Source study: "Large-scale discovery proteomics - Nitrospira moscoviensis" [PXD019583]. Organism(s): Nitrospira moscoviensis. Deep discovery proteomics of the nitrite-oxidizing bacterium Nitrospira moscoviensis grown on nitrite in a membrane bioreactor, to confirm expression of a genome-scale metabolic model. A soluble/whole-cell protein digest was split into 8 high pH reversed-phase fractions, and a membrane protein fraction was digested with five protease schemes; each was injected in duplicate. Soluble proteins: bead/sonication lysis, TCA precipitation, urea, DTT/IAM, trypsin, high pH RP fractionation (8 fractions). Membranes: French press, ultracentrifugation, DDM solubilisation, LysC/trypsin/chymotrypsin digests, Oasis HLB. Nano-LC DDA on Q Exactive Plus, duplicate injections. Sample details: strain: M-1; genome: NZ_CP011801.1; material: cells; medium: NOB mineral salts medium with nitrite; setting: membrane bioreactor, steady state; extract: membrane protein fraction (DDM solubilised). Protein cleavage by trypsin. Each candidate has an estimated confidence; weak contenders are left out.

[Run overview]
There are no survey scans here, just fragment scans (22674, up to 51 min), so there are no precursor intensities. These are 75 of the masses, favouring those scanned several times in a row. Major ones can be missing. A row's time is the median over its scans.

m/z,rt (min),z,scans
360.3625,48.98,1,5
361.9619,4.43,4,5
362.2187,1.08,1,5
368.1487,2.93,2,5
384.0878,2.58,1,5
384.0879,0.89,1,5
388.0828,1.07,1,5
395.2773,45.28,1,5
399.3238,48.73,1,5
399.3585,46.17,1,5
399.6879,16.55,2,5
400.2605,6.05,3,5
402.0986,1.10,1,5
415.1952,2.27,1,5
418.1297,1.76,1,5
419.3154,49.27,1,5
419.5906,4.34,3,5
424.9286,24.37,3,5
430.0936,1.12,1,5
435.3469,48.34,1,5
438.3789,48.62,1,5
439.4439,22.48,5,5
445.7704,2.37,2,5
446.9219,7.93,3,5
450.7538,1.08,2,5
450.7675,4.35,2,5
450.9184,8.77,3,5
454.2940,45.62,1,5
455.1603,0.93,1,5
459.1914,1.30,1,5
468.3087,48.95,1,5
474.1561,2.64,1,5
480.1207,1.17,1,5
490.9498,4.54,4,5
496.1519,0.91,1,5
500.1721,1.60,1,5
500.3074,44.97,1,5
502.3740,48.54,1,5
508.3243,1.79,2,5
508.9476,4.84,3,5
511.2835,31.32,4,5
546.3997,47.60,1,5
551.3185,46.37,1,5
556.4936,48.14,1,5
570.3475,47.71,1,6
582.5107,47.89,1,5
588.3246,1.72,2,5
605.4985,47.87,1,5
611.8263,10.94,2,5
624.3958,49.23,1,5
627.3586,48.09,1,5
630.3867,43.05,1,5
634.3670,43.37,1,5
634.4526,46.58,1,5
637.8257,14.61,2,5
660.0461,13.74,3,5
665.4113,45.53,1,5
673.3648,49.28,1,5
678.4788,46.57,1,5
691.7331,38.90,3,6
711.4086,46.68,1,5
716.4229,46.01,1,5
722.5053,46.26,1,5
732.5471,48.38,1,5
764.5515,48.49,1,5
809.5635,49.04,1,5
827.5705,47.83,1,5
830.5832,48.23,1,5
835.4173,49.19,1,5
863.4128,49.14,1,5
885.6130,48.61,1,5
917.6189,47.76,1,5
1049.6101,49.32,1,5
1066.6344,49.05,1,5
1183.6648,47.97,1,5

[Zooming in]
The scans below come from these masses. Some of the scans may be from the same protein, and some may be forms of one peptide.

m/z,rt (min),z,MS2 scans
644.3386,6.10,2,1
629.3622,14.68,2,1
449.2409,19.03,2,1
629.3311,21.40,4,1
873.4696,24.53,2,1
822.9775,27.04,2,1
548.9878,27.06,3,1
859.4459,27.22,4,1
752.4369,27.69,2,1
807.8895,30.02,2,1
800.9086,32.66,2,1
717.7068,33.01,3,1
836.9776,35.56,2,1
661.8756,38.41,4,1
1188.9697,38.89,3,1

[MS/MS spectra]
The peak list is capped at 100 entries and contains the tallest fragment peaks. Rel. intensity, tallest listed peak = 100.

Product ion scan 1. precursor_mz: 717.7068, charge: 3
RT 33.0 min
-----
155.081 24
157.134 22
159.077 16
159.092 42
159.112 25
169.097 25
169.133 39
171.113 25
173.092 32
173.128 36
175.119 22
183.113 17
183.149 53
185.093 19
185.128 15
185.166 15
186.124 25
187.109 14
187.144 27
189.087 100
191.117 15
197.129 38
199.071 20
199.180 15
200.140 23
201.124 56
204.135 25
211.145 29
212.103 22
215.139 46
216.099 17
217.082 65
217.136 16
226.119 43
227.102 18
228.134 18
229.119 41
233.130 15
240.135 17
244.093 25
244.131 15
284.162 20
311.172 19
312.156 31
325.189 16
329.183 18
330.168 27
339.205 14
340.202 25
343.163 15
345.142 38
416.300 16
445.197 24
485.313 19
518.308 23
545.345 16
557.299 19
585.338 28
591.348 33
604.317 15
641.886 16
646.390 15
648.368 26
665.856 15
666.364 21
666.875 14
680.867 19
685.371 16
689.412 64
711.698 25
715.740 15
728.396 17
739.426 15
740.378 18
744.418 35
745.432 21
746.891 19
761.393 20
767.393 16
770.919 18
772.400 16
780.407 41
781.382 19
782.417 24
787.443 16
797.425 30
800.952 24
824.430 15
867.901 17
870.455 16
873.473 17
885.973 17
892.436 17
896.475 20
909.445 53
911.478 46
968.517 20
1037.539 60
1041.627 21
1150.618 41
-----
Candidate: DTIDLTDQVIKEFDRTNK
Posterior probability: 99%
Other candidates: n/a
Protein: Putative Periplasmic chaperone Skp (NITMOv2_1689, A0A0K2GB62)
Matched peaks: y_3-17(2+) (173.092), a_2 (189.087), b_2-18 (199.071), b_2 (217.082), y_2-17 (244.131), b_3-18 (312.156), b_3 (330.168), internal-DQV (343.163), internal-TDQ (345.142), b_4 (445.197), y_4 (518.308), y_11-17(2+) (680.867), p-18(3+) (711.698), y_12(2+) (746.891), y_6 (780.407), y_13(2+) (797.425), y_7-17 (892.436), y_7 (909.445), y_15(2+) (911.478), y_8 (1037.539), y_9 (1150.618)

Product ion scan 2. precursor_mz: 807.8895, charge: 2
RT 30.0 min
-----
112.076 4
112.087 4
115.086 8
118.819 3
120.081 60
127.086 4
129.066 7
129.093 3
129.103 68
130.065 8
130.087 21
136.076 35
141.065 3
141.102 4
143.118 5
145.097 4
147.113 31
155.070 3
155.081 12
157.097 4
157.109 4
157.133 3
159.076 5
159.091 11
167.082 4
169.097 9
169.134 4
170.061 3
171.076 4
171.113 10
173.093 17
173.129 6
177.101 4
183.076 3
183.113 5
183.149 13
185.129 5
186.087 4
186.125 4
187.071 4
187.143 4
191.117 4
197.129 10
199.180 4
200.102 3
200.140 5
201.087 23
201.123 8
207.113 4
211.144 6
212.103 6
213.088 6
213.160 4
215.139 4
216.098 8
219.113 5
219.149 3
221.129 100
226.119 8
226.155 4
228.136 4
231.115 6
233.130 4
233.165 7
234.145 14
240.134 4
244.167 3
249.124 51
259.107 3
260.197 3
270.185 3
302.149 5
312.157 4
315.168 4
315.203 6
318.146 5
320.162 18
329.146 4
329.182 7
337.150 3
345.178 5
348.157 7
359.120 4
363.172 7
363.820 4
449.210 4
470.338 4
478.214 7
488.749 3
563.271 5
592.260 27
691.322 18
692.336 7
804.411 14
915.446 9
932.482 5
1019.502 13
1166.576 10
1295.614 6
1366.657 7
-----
Candidate: TFAEFSQLVNDESK
Posterior probability: 99%
Other candidates: n/a
Protein: Glutamate synthase [NADPH] large chain (gltB, A0A0K2GHL8)
Matched peaks: imm(F) (120.081), y_1-18 (129.103), y_1-17 (130.087), y_1 (147.113), internal-AE-28 (173.093), internal-AE-18 (183.076), internal-FA-28 (191.117), internal-AE (201.087), internal-LV (213.160), internal-SQ (216.098), internal-FA (219.113), a_2 (221.129), b_2-18 (231.115), y_2 (234.145), b_2 (249.124), b_3-18 (302.149), b_3 (320.162), internal-VND (329.146), internal-SQL (329.182), y_3-18 (345.178), internal-FAE (348.157), internal-NDE (359.120), b_4 (449.210), y_4 (478.214), y_5 (592.260), y_6 (691.322), y_7 (804.411), y_8-17 (915.446), y_8 (932.482), y_9 (1019.502), y_10 (1166.576), y_11 (1295.614), y_12 (1366.657)

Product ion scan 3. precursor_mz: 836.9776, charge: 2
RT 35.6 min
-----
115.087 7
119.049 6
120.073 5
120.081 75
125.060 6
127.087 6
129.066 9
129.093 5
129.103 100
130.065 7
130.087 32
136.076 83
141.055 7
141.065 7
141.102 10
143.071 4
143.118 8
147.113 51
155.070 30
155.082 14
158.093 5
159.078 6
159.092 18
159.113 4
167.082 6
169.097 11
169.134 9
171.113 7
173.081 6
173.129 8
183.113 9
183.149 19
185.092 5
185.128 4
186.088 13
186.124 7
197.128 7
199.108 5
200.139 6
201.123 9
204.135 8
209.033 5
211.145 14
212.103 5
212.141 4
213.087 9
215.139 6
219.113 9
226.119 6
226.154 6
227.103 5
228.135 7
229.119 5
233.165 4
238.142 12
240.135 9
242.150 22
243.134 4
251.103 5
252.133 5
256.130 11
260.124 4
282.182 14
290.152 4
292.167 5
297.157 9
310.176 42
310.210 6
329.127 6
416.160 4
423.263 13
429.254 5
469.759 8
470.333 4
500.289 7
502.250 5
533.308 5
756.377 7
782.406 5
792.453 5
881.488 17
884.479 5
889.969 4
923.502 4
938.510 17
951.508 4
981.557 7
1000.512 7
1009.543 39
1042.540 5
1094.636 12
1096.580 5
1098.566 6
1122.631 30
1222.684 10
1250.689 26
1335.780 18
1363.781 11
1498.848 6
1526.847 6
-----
Candidate: (fo)-VQIRNIEGALQLYK
Posterior probability: 60%
Other candidates: n/a
Protein: Type II secretion system core protein G (gspG, A0A0K2GCE2), if the peptide is right
Matched peaks: y_1-18 (129.103), y_1-17 (130.087), imm(Y) (136.076), y_1 (147.113), a_2 (228.135), internal-GAL (242.150), b_2 (256.130), y_2-18 (292.167), y_2 (310.176), y_3 (423.263), b_8(2+) (469.759), y_4-18 (533.308), y_7 (792.453), b_7 (881.488), b_8 (938.510), a_9 (981.557), b_9 (1009.543), a_10 (1094.636), b_10 (1122.631), b_11 (1250.689), a_12 (1335.780), b_12 (1363.781), a_13 (1498.848), b_13 (1526.847)

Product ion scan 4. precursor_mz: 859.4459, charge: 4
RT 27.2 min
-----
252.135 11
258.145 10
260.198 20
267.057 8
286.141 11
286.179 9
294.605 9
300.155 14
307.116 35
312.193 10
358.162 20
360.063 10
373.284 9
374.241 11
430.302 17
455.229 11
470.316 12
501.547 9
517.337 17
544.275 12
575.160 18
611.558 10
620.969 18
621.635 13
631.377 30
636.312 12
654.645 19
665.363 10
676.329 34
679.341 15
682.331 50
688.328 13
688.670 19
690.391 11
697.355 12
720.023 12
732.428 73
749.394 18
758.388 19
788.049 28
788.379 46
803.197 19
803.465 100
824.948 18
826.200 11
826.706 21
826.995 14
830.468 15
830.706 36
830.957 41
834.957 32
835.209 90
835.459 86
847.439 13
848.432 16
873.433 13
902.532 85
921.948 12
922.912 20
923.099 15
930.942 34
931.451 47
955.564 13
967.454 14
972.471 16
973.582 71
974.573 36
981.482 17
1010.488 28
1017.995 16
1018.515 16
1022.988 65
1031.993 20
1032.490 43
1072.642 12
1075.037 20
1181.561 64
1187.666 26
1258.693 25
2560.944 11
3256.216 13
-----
Candidate: RSGYTAIISHRSGETEDTTIADVAVATNSGLIK via the M+1 peak
Posterior probability: 99%
Other candidates: n/a
Protein: Enolase (eno, A0A0K2GFS9)
Matched peaks: internal-SGL (258.145), y_2 (260.198), internal-ADV (286.141), internal-TAI (286.179), internal-IAD (300.155), y_3 (373.284), y_4 (430.302), y_5 (517.337), b_17(3+) (620.969), y_6 (631.377), b_6 (636.312), b_18(3+) (654.645), b_12(2+) (665.363), b_19(3+) (688.328), y_7 (732.428), b_7 (749.394), b_14(2+) (758.388), b_22(3+) (788.049), b_22(3+) iso1 (788.379), y_8 (803.465), b_16(2+) (873.433), y_9 (902.532), b_17-18(2+) (921.948), b_17(2+) (930.942), b_17(2+) iso1 (931.451), y_10-18 (955.564), b_18-18(2+) (972.471), y_10 (973.582), b_18(2+) (981.482), b_19-18(2+) (1022.988), b_19(2+) (1031.993), b_19(2+) iso1 (1032.490), y_11 (1072.642), b_22(2+) (1181.561), y_12 (1187.666), y_13 (1258.693)

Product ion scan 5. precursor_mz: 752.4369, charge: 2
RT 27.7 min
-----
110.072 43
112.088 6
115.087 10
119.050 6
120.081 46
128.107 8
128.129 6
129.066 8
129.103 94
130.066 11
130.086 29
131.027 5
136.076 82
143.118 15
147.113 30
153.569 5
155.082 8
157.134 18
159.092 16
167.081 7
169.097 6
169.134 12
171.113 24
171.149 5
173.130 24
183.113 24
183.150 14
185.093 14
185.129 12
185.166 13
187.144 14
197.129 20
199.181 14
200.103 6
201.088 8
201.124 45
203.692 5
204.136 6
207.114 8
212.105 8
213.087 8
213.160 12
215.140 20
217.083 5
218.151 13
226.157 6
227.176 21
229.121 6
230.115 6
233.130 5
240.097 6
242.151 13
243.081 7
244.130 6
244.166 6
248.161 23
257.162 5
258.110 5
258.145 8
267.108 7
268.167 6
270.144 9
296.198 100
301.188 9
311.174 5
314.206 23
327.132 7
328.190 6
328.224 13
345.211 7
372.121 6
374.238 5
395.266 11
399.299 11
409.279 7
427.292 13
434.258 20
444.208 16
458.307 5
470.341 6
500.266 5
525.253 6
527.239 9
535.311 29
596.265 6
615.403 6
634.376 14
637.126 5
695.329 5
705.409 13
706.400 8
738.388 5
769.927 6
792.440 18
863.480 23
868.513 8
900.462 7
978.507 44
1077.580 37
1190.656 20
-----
Candidate: VTILVDASAVTSVTK
Posterior probability: 99%
Other candidates: n/a
Protein: Uncharacterized protein (NITMOv2_4221, A0A0K2GI29)
Matched peaks: y_1-18 (129.103), y_1-17 (130.086), y_1 (147.113), a_2 (173.130), b_2-18 (183.113), b_2 (201.124), internal-ASA-18 (212.105), internal-ASA (230.115), y_2 (248.161), internal-SAV (258.145), b_3-18 (296.198), b_3 (314.206), internal-TIL (328.224), b_4-18 (409.279), b_4 (427.292), y_4 (434.258), y_5 (535.311), y_6 (634.376), y_7 (705.409), y_8 (792.440), y_9 (863.480), y_10 (978.507), y_11 (1077.580), y_12 (1190.656)

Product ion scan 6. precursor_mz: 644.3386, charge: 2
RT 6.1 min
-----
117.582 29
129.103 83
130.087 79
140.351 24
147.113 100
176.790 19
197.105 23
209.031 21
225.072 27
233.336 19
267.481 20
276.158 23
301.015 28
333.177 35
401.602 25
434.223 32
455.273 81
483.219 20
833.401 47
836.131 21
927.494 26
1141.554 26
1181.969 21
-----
Candidate: GRAAVPSGASTGEK
Posterior probability: 90%
Other candidates: n/a
Protein: Enolase (eno, A0A0K2GFS9)
Matched peaks: y_1-18 (129.103), y_1-17 (130.087), y_1 (147.113), b_2-17 (197.105), y_2 (276.158), y_3 (333.177), y_4 (434.223), b_5 (455.273), y_9 (833.401), b_13 (1141.554)

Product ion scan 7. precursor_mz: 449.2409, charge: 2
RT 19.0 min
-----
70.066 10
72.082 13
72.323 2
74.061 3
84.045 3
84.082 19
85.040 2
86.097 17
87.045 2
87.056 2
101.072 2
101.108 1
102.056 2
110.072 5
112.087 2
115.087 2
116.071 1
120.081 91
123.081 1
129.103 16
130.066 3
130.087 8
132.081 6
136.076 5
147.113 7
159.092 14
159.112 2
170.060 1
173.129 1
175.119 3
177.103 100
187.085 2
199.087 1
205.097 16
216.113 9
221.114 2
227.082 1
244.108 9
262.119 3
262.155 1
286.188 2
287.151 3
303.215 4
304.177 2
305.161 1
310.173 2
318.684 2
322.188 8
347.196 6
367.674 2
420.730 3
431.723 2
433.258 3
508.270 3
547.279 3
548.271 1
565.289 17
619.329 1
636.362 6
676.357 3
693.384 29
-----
Candidate: GFGWFRK
Posterior probability: 95%
Other candidates: n/a
Protein: Uncharacterized protein (NITMOv2_4221, A0A0K2GI29)
Matched peaks: imm(K-17) (84.082), imm(K) (101.108), imm(R-17) (112.087), imm(F) (120.081), y_1-18 (129.103), y_1-17 (130.087), y_1 (147.113), imm(W) (159.092), a_2 (177.103), b_2-18 (187.085), b_2 (205.097), b_3-18 (244.108), b_3 (262.119), y_2-17 (286.188), y_2 (303.215), internal-FR (304.177), y_4-17(2+) (310.173), y_4(2+) (318.684), y_5(2+) (347.196), b_6-17(2+) (367.674), y_6(2+) (420.730), y_3-17 (433.258), internal-GWFR (547.279), y_4 (636.362), y_5-17 (676.357), y_5 (693.384)

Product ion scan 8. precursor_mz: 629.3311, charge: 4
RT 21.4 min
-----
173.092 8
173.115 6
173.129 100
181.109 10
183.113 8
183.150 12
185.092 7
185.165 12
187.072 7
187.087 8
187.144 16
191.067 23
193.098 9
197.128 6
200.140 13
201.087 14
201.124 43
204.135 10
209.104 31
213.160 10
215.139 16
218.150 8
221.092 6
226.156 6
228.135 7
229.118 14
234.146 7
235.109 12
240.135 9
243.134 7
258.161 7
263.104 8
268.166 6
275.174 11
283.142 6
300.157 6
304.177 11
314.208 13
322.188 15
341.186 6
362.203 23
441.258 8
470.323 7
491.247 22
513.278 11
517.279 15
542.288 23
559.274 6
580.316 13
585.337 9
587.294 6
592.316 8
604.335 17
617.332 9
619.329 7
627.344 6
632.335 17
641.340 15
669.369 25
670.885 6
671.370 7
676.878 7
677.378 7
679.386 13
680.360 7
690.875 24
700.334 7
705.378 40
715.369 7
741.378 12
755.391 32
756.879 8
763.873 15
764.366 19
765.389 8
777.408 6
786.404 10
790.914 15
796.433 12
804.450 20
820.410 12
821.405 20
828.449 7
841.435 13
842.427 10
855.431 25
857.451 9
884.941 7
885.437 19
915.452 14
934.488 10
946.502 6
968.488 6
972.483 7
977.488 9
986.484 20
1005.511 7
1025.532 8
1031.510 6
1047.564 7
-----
Candidate: GRQVIDSRGNPTVEAEVTLESGAK via the M+1 peak
Posterior probability: 99%
Other candidates: n/a
Protein: Enolase (eno, A0A0K2GFS9)
Matched peaks: y_4-17(2+) (173.092), y_2-18 (200.140), y_2-17 (201.124), y_2 (218.150), y_3 (275.174), internal-VEA (300.157), internal-VTL (314.208), y_4 (362.203), b_4 (441.258), y_5 (491.247), b_10(2+) (542.288), y_6-17 (587.294), y_6 (604.335), b_12-18(2+) (632.335), b_12(2+) (641.340), b_6 (669.369), b_13(2+) (690.875), y_7 (705.378), b_14(2+) (755.391), b_15(2+) (790.914), y_8 (804.450), b_16(2+) (855.431), b_18-18(2+) (946.502)

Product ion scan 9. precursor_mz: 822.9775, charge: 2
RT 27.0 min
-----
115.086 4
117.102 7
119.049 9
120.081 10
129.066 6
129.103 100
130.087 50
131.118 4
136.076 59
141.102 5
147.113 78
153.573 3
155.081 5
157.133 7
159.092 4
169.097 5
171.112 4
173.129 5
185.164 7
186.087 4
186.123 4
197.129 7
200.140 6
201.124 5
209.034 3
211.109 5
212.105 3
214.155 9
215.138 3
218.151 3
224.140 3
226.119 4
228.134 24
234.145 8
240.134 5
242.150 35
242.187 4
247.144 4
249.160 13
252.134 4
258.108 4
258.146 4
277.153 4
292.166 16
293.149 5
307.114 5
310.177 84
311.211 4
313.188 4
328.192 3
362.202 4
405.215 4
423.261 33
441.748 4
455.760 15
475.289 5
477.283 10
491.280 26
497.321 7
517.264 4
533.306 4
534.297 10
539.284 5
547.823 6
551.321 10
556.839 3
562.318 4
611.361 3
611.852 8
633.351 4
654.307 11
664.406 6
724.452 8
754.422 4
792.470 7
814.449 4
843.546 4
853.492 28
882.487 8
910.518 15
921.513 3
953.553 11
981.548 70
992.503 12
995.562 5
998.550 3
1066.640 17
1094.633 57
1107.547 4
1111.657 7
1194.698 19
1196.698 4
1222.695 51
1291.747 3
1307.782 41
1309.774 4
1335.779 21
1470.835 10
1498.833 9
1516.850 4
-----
Candidate: VQIRNIEGALQLYK
Posterior probability: 99%
Other candidates: n/a
Protein: Type II secretion system core protein G (gspG, A0A0K2GCE2)
Matched peaks: internal-GA (129.066), y_1-18 (129.103), y_1-17 (130.087), imm(Y) (136.076), y_1 (147.113), a_2 (200.140), b_2-17 (211.109), internal-QI-28 (214.155), b_2 (228.134), internal-QI (242.150), internal-LY-28 (249.160), internal-EGA (258.108), internal-LY (277.153), y_2-18 (292.166), y_2-17 (293.149), y_2 (310.177), internal-ALQ (313.188), internal-QLY (405.215), y_3 (423.261), b_8(2+) (455.760), b_9(2+) (491.280), b_4 (497.321), y_4-18 (533.306), y_4-17 (534.297), b_10(2+) (547.823), y_4 (551.321), b_5 (611.361), b_11(2+) (611.852), y_5 (664.406), b_6 (724.452), y_7 (792.470), b_7 (853.492), b_8 (910.518), y_8 (921.513), a_9 (953.553), b_9 (981.548), a_10 (1066.640), b_10 (1094.633), a_11 (1194.698), b_11 (1222.695), a_12 (1307.782), b_12 (1335.779), b_13 (1498.833)

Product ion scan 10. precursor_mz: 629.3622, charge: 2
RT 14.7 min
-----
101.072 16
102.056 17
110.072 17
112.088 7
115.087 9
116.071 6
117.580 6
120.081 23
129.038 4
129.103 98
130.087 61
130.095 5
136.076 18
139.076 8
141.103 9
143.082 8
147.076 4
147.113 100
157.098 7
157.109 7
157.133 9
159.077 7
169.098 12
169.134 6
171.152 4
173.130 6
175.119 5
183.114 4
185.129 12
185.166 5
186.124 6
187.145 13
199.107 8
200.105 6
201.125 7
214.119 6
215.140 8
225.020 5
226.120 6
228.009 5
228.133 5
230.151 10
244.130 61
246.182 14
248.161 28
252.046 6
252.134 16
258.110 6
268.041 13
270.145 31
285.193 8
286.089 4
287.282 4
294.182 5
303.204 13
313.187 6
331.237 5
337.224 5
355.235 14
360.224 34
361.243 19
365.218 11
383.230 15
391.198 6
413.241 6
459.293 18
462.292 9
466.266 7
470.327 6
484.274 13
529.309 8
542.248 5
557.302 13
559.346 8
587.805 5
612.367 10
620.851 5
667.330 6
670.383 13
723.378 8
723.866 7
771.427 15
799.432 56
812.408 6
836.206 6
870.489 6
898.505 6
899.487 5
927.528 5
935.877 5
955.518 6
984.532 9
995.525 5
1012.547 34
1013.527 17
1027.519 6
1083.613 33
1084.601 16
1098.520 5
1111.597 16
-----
Candidate: REGTIIEVGGVK
Posterior probability: 99%
Other candidates: n/a
Protein: Phospho-2-dehydro-3-deoxyheptonate aldolase (aroF, A0A0K2G860)
Matched peaks: imm(E) (102.056), imm(R-17) (112.088), y_1-18 (129.103), y_1-17 (130.087), y_1 (147.113), internal-VGG (214.119), y_2 (246.182), y_3-18 (285.193), y_3 (303.204), internal-VGGV (313.187), y_4 (360.224), y_5 (459.293), a_5 (529.309), b_5 (557.302), p-17(2+) (620.851), b_6 (670.383), b_7 (799.432), b_8 (898.505), a_9 (927.528), b_9 (955.518), b_10-17 (995.525), b_10 (1012.547), y_11-18 (1083.613), y_11-17 (1084.601), b_11 (1111.597)

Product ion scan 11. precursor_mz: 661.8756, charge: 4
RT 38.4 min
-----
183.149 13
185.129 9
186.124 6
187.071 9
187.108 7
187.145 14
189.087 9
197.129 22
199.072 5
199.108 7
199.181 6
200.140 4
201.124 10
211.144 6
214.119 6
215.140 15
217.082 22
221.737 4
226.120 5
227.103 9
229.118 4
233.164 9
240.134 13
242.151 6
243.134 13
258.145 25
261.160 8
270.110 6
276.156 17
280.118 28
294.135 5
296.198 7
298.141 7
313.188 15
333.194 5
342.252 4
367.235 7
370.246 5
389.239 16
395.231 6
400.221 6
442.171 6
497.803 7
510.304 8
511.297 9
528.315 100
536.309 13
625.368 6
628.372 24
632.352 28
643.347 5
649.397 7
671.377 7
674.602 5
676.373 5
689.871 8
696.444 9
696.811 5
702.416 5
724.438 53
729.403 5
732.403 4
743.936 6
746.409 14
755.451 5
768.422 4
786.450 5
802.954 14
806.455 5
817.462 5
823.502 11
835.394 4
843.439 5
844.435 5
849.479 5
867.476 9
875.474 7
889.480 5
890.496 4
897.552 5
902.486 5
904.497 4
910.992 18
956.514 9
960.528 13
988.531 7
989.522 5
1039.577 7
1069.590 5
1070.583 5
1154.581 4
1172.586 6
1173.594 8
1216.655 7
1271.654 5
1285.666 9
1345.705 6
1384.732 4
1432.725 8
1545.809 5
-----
Candidate: KQTGLPVVSEILDTRDIELFLEK via the M+1 peak
Posterior probability: 99%
Other candidates: n/a
Protein: Phospho-2-dehydro-3-deoxyheptonate aldolase (aroF, A0A0K2G860)
Matched peaks: internal-LP-28 (183.149), internal-VS (187.108), internal-SE-28 (189.087), internal-PV (197.129), internal-SE-18 (199.072), internal-LD-28 (201.124), internal-LP (211.144), internal-EI-28 (215.140), internal-SE (217.082), internal-LD (229.118), internal-LF-28 (233.164), b_2-17 (240.134), internal-EI (243.134), y_2-18 (258.145), internal-LF (261.160), y_2 (276.156), internal-PVV (296.198), b_6(2+) (313.188), internal-GLPV (367.235), y_3 (389.239), internal-QTGL (400.221), b_5-18 (510.304), b_5-17 (511.297), b_5 (528.315), y_4 (536.309), b_6 (625.368), y_10(2+) (632.352), y_5 (649.397), y_11(2+) (689.871), a_7 (696.444), b_7 (724.438), b_14-18(2+) (732.403), y_12(2+) (746.409), y_13(2+) (802.954), b_8 (823.502), y_14(2+) (867.476), y_15-17(2+) (902.486), y_15(2+) (910.992), y_16(2+) (960.528), y_8-18 (988.531), y_8-17 (989.522), b_10 (1039.577)

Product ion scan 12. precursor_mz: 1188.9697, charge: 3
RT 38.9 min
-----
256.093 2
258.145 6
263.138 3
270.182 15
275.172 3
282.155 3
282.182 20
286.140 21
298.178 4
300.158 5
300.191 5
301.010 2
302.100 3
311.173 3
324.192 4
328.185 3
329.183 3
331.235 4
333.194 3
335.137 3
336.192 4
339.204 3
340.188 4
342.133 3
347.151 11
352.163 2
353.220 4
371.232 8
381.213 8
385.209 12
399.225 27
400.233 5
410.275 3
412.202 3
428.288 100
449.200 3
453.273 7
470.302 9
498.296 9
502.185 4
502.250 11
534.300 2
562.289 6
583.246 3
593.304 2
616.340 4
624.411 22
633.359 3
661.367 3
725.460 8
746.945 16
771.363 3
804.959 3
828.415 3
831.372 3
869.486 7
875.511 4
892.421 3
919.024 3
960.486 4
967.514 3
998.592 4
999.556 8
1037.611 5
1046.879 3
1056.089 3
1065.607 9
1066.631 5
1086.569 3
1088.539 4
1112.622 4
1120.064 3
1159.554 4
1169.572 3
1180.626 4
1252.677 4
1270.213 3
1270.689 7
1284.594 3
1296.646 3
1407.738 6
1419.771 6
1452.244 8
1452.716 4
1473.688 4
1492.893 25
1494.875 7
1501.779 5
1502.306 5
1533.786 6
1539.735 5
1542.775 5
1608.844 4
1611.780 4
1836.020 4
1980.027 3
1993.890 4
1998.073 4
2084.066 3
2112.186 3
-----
Candidate: LGVEVYGNQTM(ox)MLLYNIDPARVASSVTPVPLAK via the M+2 peak
Posterior probability: 30%
Other candidates: LGVEVYGNQTMM(ox)LLYNIDPARVASSVTPVPLAK via the M+2 peak 25%; LGVEVYGNQTM(ox)MLLYN(deam)IDPARVASSVTPVPLAK via the M+1 peak 20%; LGVEVYGN(deam)QTM(ox)MLLYNIDPARVASSVTPVPLAK via the M+1 peak 10%
Protein: Uncharacterized protein (NITMOv2_4221, A0A0K2GI29)
Matched peaks for the first candidate: internal-VAS (258.145), internal-VY (263.138), b_3 (270.182), internal-PLA (282.182), internal-GVE (286.140), internal-VTP (298.178), y_3 (331.235), internal-YGN (335.137), a_4 (371.232), b_4-18 (381.213), internal-GVEV (385.209), b_4 (399.225), y_4-18 (410.275), y_4 (428.288), a_5 (470.302), b_5 (498.296), y_6 (624.411), a_6 (633.359), b_6 (661.367), y_7 (725.460), y_15(2+) (746.945), b_9 (960.486), y_10 (998.592), y_19(2+) (999.556), y_20(2+) (1056.089), y_15 (1492.893), b_14-64 (1501.779)

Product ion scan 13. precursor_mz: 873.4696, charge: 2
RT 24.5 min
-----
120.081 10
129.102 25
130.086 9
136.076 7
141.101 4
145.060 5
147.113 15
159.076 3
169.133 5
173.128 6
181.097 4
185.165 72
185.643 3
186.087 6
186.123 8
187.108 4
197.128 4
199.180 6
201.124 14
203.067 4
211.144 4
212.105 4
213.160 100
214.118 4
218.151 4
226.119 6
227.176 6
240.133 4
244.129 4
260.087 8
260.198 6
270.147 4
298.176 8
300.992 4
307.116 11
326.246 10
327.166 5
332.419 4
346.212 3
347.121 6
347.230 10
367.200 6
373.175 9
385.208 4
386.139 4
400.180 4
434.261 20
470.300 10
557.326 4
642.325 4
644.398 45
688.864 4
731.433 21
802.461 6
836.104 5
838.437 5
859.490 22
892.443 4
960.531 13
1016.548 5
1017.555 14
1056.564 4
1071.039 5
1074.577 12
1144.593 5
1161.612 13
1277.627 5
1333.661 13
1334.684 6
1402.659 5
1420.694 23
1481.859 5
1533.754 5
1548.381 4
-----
Candidate: VLISGDSGGTGASPLSSIK
Posterior probability: 99%
Other candidates: n/a
Protein: Glutamate synthase [NADPH] large chain (gltB, A0A0K2GHL8)
Matched peaks: y_1-18 (129.102), y_1-17 (130.086), internal-SG (145.060), y_1 (147.113), internal-GT (159.076), internal-IS-28 (173.128), a_2 (185.165), internal-LI-28 (199.180), internal-IS (201.124), internal-DS (203.067), internal-PL (211.144), b_2 (213.160), internal-LI (227.176), internal-SGD (260.087), y_2 (260.198), internal-SPL (298.176), b_3 (326.246), internal-SGDS (347.121), y_3 (347.230), internal-ISGD (373.175), internal-SPLS (385.208), y_4 (434.261), b_5 (470.300), y_6 (644.398), y_7 (731.433), y_8 (802.461), y_9 (859.490), y_10 (960.531), y_11 (1017.555), y_12-18 (1056.564), y_12 (1074.577), y_13-17 (1144.593), y_13 (1161.612), y_15 (1333.661), y_16 (1420.694), y_17 (1533.754)

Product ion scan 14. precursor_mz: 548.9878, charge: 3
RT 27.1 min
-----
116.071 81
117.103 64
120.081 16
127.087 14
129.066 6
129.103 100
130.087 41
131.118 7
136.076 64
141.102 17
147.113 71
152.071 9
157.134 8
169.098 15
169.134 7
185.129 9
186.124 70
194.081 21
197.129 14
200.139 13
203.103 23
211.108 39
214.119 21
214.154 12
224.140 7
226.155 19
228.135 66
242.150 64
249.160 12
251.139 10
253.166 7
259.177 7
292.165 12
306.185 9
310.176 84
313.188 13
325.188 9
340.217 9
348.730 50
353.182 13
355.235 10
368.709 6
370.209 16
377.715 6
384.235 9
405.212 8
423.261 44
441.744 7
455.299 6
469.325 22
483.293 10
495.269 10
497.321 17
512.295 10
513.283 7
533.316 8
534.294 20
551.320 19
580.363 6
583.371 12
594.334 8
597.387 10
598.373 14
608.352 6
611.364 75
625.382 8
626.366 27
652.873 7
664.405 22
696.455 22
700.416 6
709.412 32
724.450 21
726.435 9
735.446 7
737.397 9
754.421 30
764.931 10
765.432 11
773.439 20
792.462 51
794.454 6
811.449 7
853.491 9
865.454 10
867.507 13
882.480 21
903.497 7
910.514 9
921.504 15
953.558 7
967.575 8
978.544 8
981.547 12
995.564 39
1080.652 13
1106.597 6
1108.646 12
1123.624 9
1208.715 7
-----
The same neutral mass as scan 9, in a different charge state and at about the same time. Recurring here: scan 9's b_9, y_1, y_2, y_3, y_4, y_5, y_7 and y_8.
Candidate: VQIRNIEGALQLYK
Posterior probability: 99%
Other candidates: n/a
Protein: Type II secretion system core protein G (gspG, A0A0K2GCE2)
Matched peaks: internal-GA (129.066), y_1-18 (129.103), y_1-17 (130.087), imm(Y) (136.076), y_1 (147.113), internal-AL-28 (157.134), internal-AL (185.129), a_2 (200.139), b_2-17 (211.108), internal-QI-28 (214.154), b_2 (228.135), internal-QI (242.150), b_4(2+) (249.160), y_2-18 (292.165), b_5(2+) (306.185), y_2 (310.176), internal-ALQ (313.188), internal-LQL (355.235), internal-GALQ (370.209), internal-IRN (384.235), internal-QLY (405.212), y_3 (423.261), a_4 (469.325), b_4 (497.321), internal-QIRN (512.295), y_4-17 (534.294), y_4 (551.320), a_5 (583.371), b_5-17 (594.334), b_5 (611.364), y_11(2+) (652.873), y_5 (664.405), a_6 (696.455), y_12(2+) (709.412), b_6 (724.450), y_6 (735.446), y_13-17(2+) (764.931), y_13-17(2+) iso1 (765.432), y_13(2+) (773.439), y_7 (792.462), b_7 (853.491), y_8-18 (903.497), b_8 (910.514), y_8 (921.504), a_9 (953.558), b_9 (981.547)

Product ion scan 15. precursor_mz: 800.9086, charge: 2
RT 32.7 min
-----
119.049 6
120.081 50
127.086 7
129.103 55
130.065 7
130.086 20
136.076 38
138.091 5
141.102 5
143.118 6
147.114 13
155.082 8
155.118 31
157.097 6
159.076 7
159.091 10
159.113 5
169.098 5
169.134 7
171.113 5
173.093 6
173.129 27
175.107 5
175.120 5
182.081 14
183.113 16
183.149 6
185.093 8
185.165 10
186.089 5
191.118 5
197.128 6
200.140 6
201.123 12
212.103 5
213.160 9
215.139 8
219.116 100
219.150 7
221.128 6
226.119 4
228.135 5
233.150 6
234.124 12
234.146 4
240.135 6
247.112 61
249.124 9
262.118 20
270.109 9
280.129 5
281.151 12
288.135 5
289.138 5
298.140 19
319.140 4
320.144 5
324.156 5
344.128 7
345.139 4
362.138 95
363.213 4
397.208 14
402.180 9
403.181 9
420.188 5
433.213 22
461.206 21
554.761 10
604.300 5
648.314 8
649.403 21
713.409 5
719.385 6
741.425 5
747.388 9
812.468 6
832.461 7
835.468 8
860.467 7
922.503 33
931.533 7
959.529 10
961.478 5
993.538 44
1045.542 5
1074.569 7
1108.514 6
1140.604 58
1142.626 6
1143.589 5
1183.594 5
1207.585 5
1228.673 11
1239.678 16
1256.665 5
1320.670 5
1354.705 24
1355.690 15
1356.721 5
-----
Candidate: M(ox)VDVFASADRVIVY
Posterior probability: 99%
Other candidates: n/a
Protein: Uncharacterized protein (NITMOv2_4221, A0A0K2GI29)
Matched peaks: imm(F) (120.081), imm(Y) (136.076), internal-AS (159.076), y_1 (182.081), b_2-64 (183.113), internal-VI-28 (185.165), internal-VI (213.160), a_2 (219.116), b_2 (247.112), y_2 (281.151), b_3-64 (298.140), b_3-18 (344.128), internal-ASAD (345.139), b_3 (362.138), b_4-64 (397.208), a_4 (433.213), b_4 (461.206), b_10(2+) (554.761), b_11(2+) (604.300), y_5 (649.403), y_7 (835.468), y_8 (922.503), y_9 (993.538), b_10 (1108.514), y_10 (1140.604), b_11-64 (1143.589), b_11 (1207.585), y_11 (1239.678), b_12-64 (1256.665), b_12 (1320.670), y_12 (1354.705)

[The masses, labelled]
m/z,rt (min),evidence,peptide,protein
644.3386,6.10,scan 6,GRAAVPSGASTGEK,eno
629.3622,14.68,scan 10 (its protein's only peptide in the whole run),REGTIIEVGGVK,aroF (rests on one peptide)
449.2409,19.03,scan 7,GFGWFRK,Uncharacterized protein (A0A0K2GI29)
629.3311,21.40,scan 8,GRQVIDSRGNPTVEAEVTLESGAK via the M+1 peak,eno
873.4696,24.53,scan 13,VLISGDSGGTGASPLSSIK,gltB
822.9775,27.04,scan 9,VQIRNIEGALQLYK,gspG
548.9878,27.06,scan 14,VQIRNIEGALQLYK,gspG
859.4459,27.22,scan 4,RSGYTAIISHRSGETEDTTIADVAVATNSGLIK via the M+1 peak,eno
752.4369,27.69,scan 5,VTILVDASAVTSVTK,Uncharacterized protein (A0A0K2GI29)
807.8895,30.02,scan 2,TFAEFSQLVNDESK,gltB
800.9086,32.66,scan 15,M(ox)VDVFASADRVIVY,Uncharacterized protein (A0A0K2GI29)
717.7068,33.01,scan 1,DTIDLTDQVIKEFDRTNK,Putative Periplasmic chaperone Skp (A0A0K2GB62)
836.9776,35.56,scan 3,(fo)-VQIRNIEGALQLYK (uncertain),"gspG, if the peptide is right"
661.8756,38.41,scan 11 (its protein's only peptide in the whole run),KQTGLPVVSEILDTRDIELFLEK via the M+1 peak,aroF (rests on one peptide)
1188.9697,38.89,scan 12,LGVEVYGNQTM(ox)MLLYNIDPARVASSVTPVPLAK via the M+2 peak (modification uncertain),Uncharacterized protein (A0A0K2GI29)

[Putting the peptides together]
- Scans 2 and 13: 2 peptides of Glutamate synthase [NADPH] large chain (gltB, A0A0K2GHL8). These scans cover residues 834-847 and 1048-1066 of its 1506 residues.
- Scans 4, 6 and 8: 3 peptides of Enolase (eno, A0A0K2GFS9). These scans cover residues 9-46 and 357-389 of its 428 residues.
- Scans 5, 7, 12 and 15: 4 peptides of Uncharacterized protein (NITMOv2_4221, A0A0K2GI29). These scans cover residues 66-87 and 135-181 of its 181 residues.
- Scans 10 and 11: 2 peptides of Phospho-2-dehydro-3-deoxyheptonate aldolase (aroF, A0A0K2G860). These scans cover residues 78-89 and 155-177 of its 337 residues.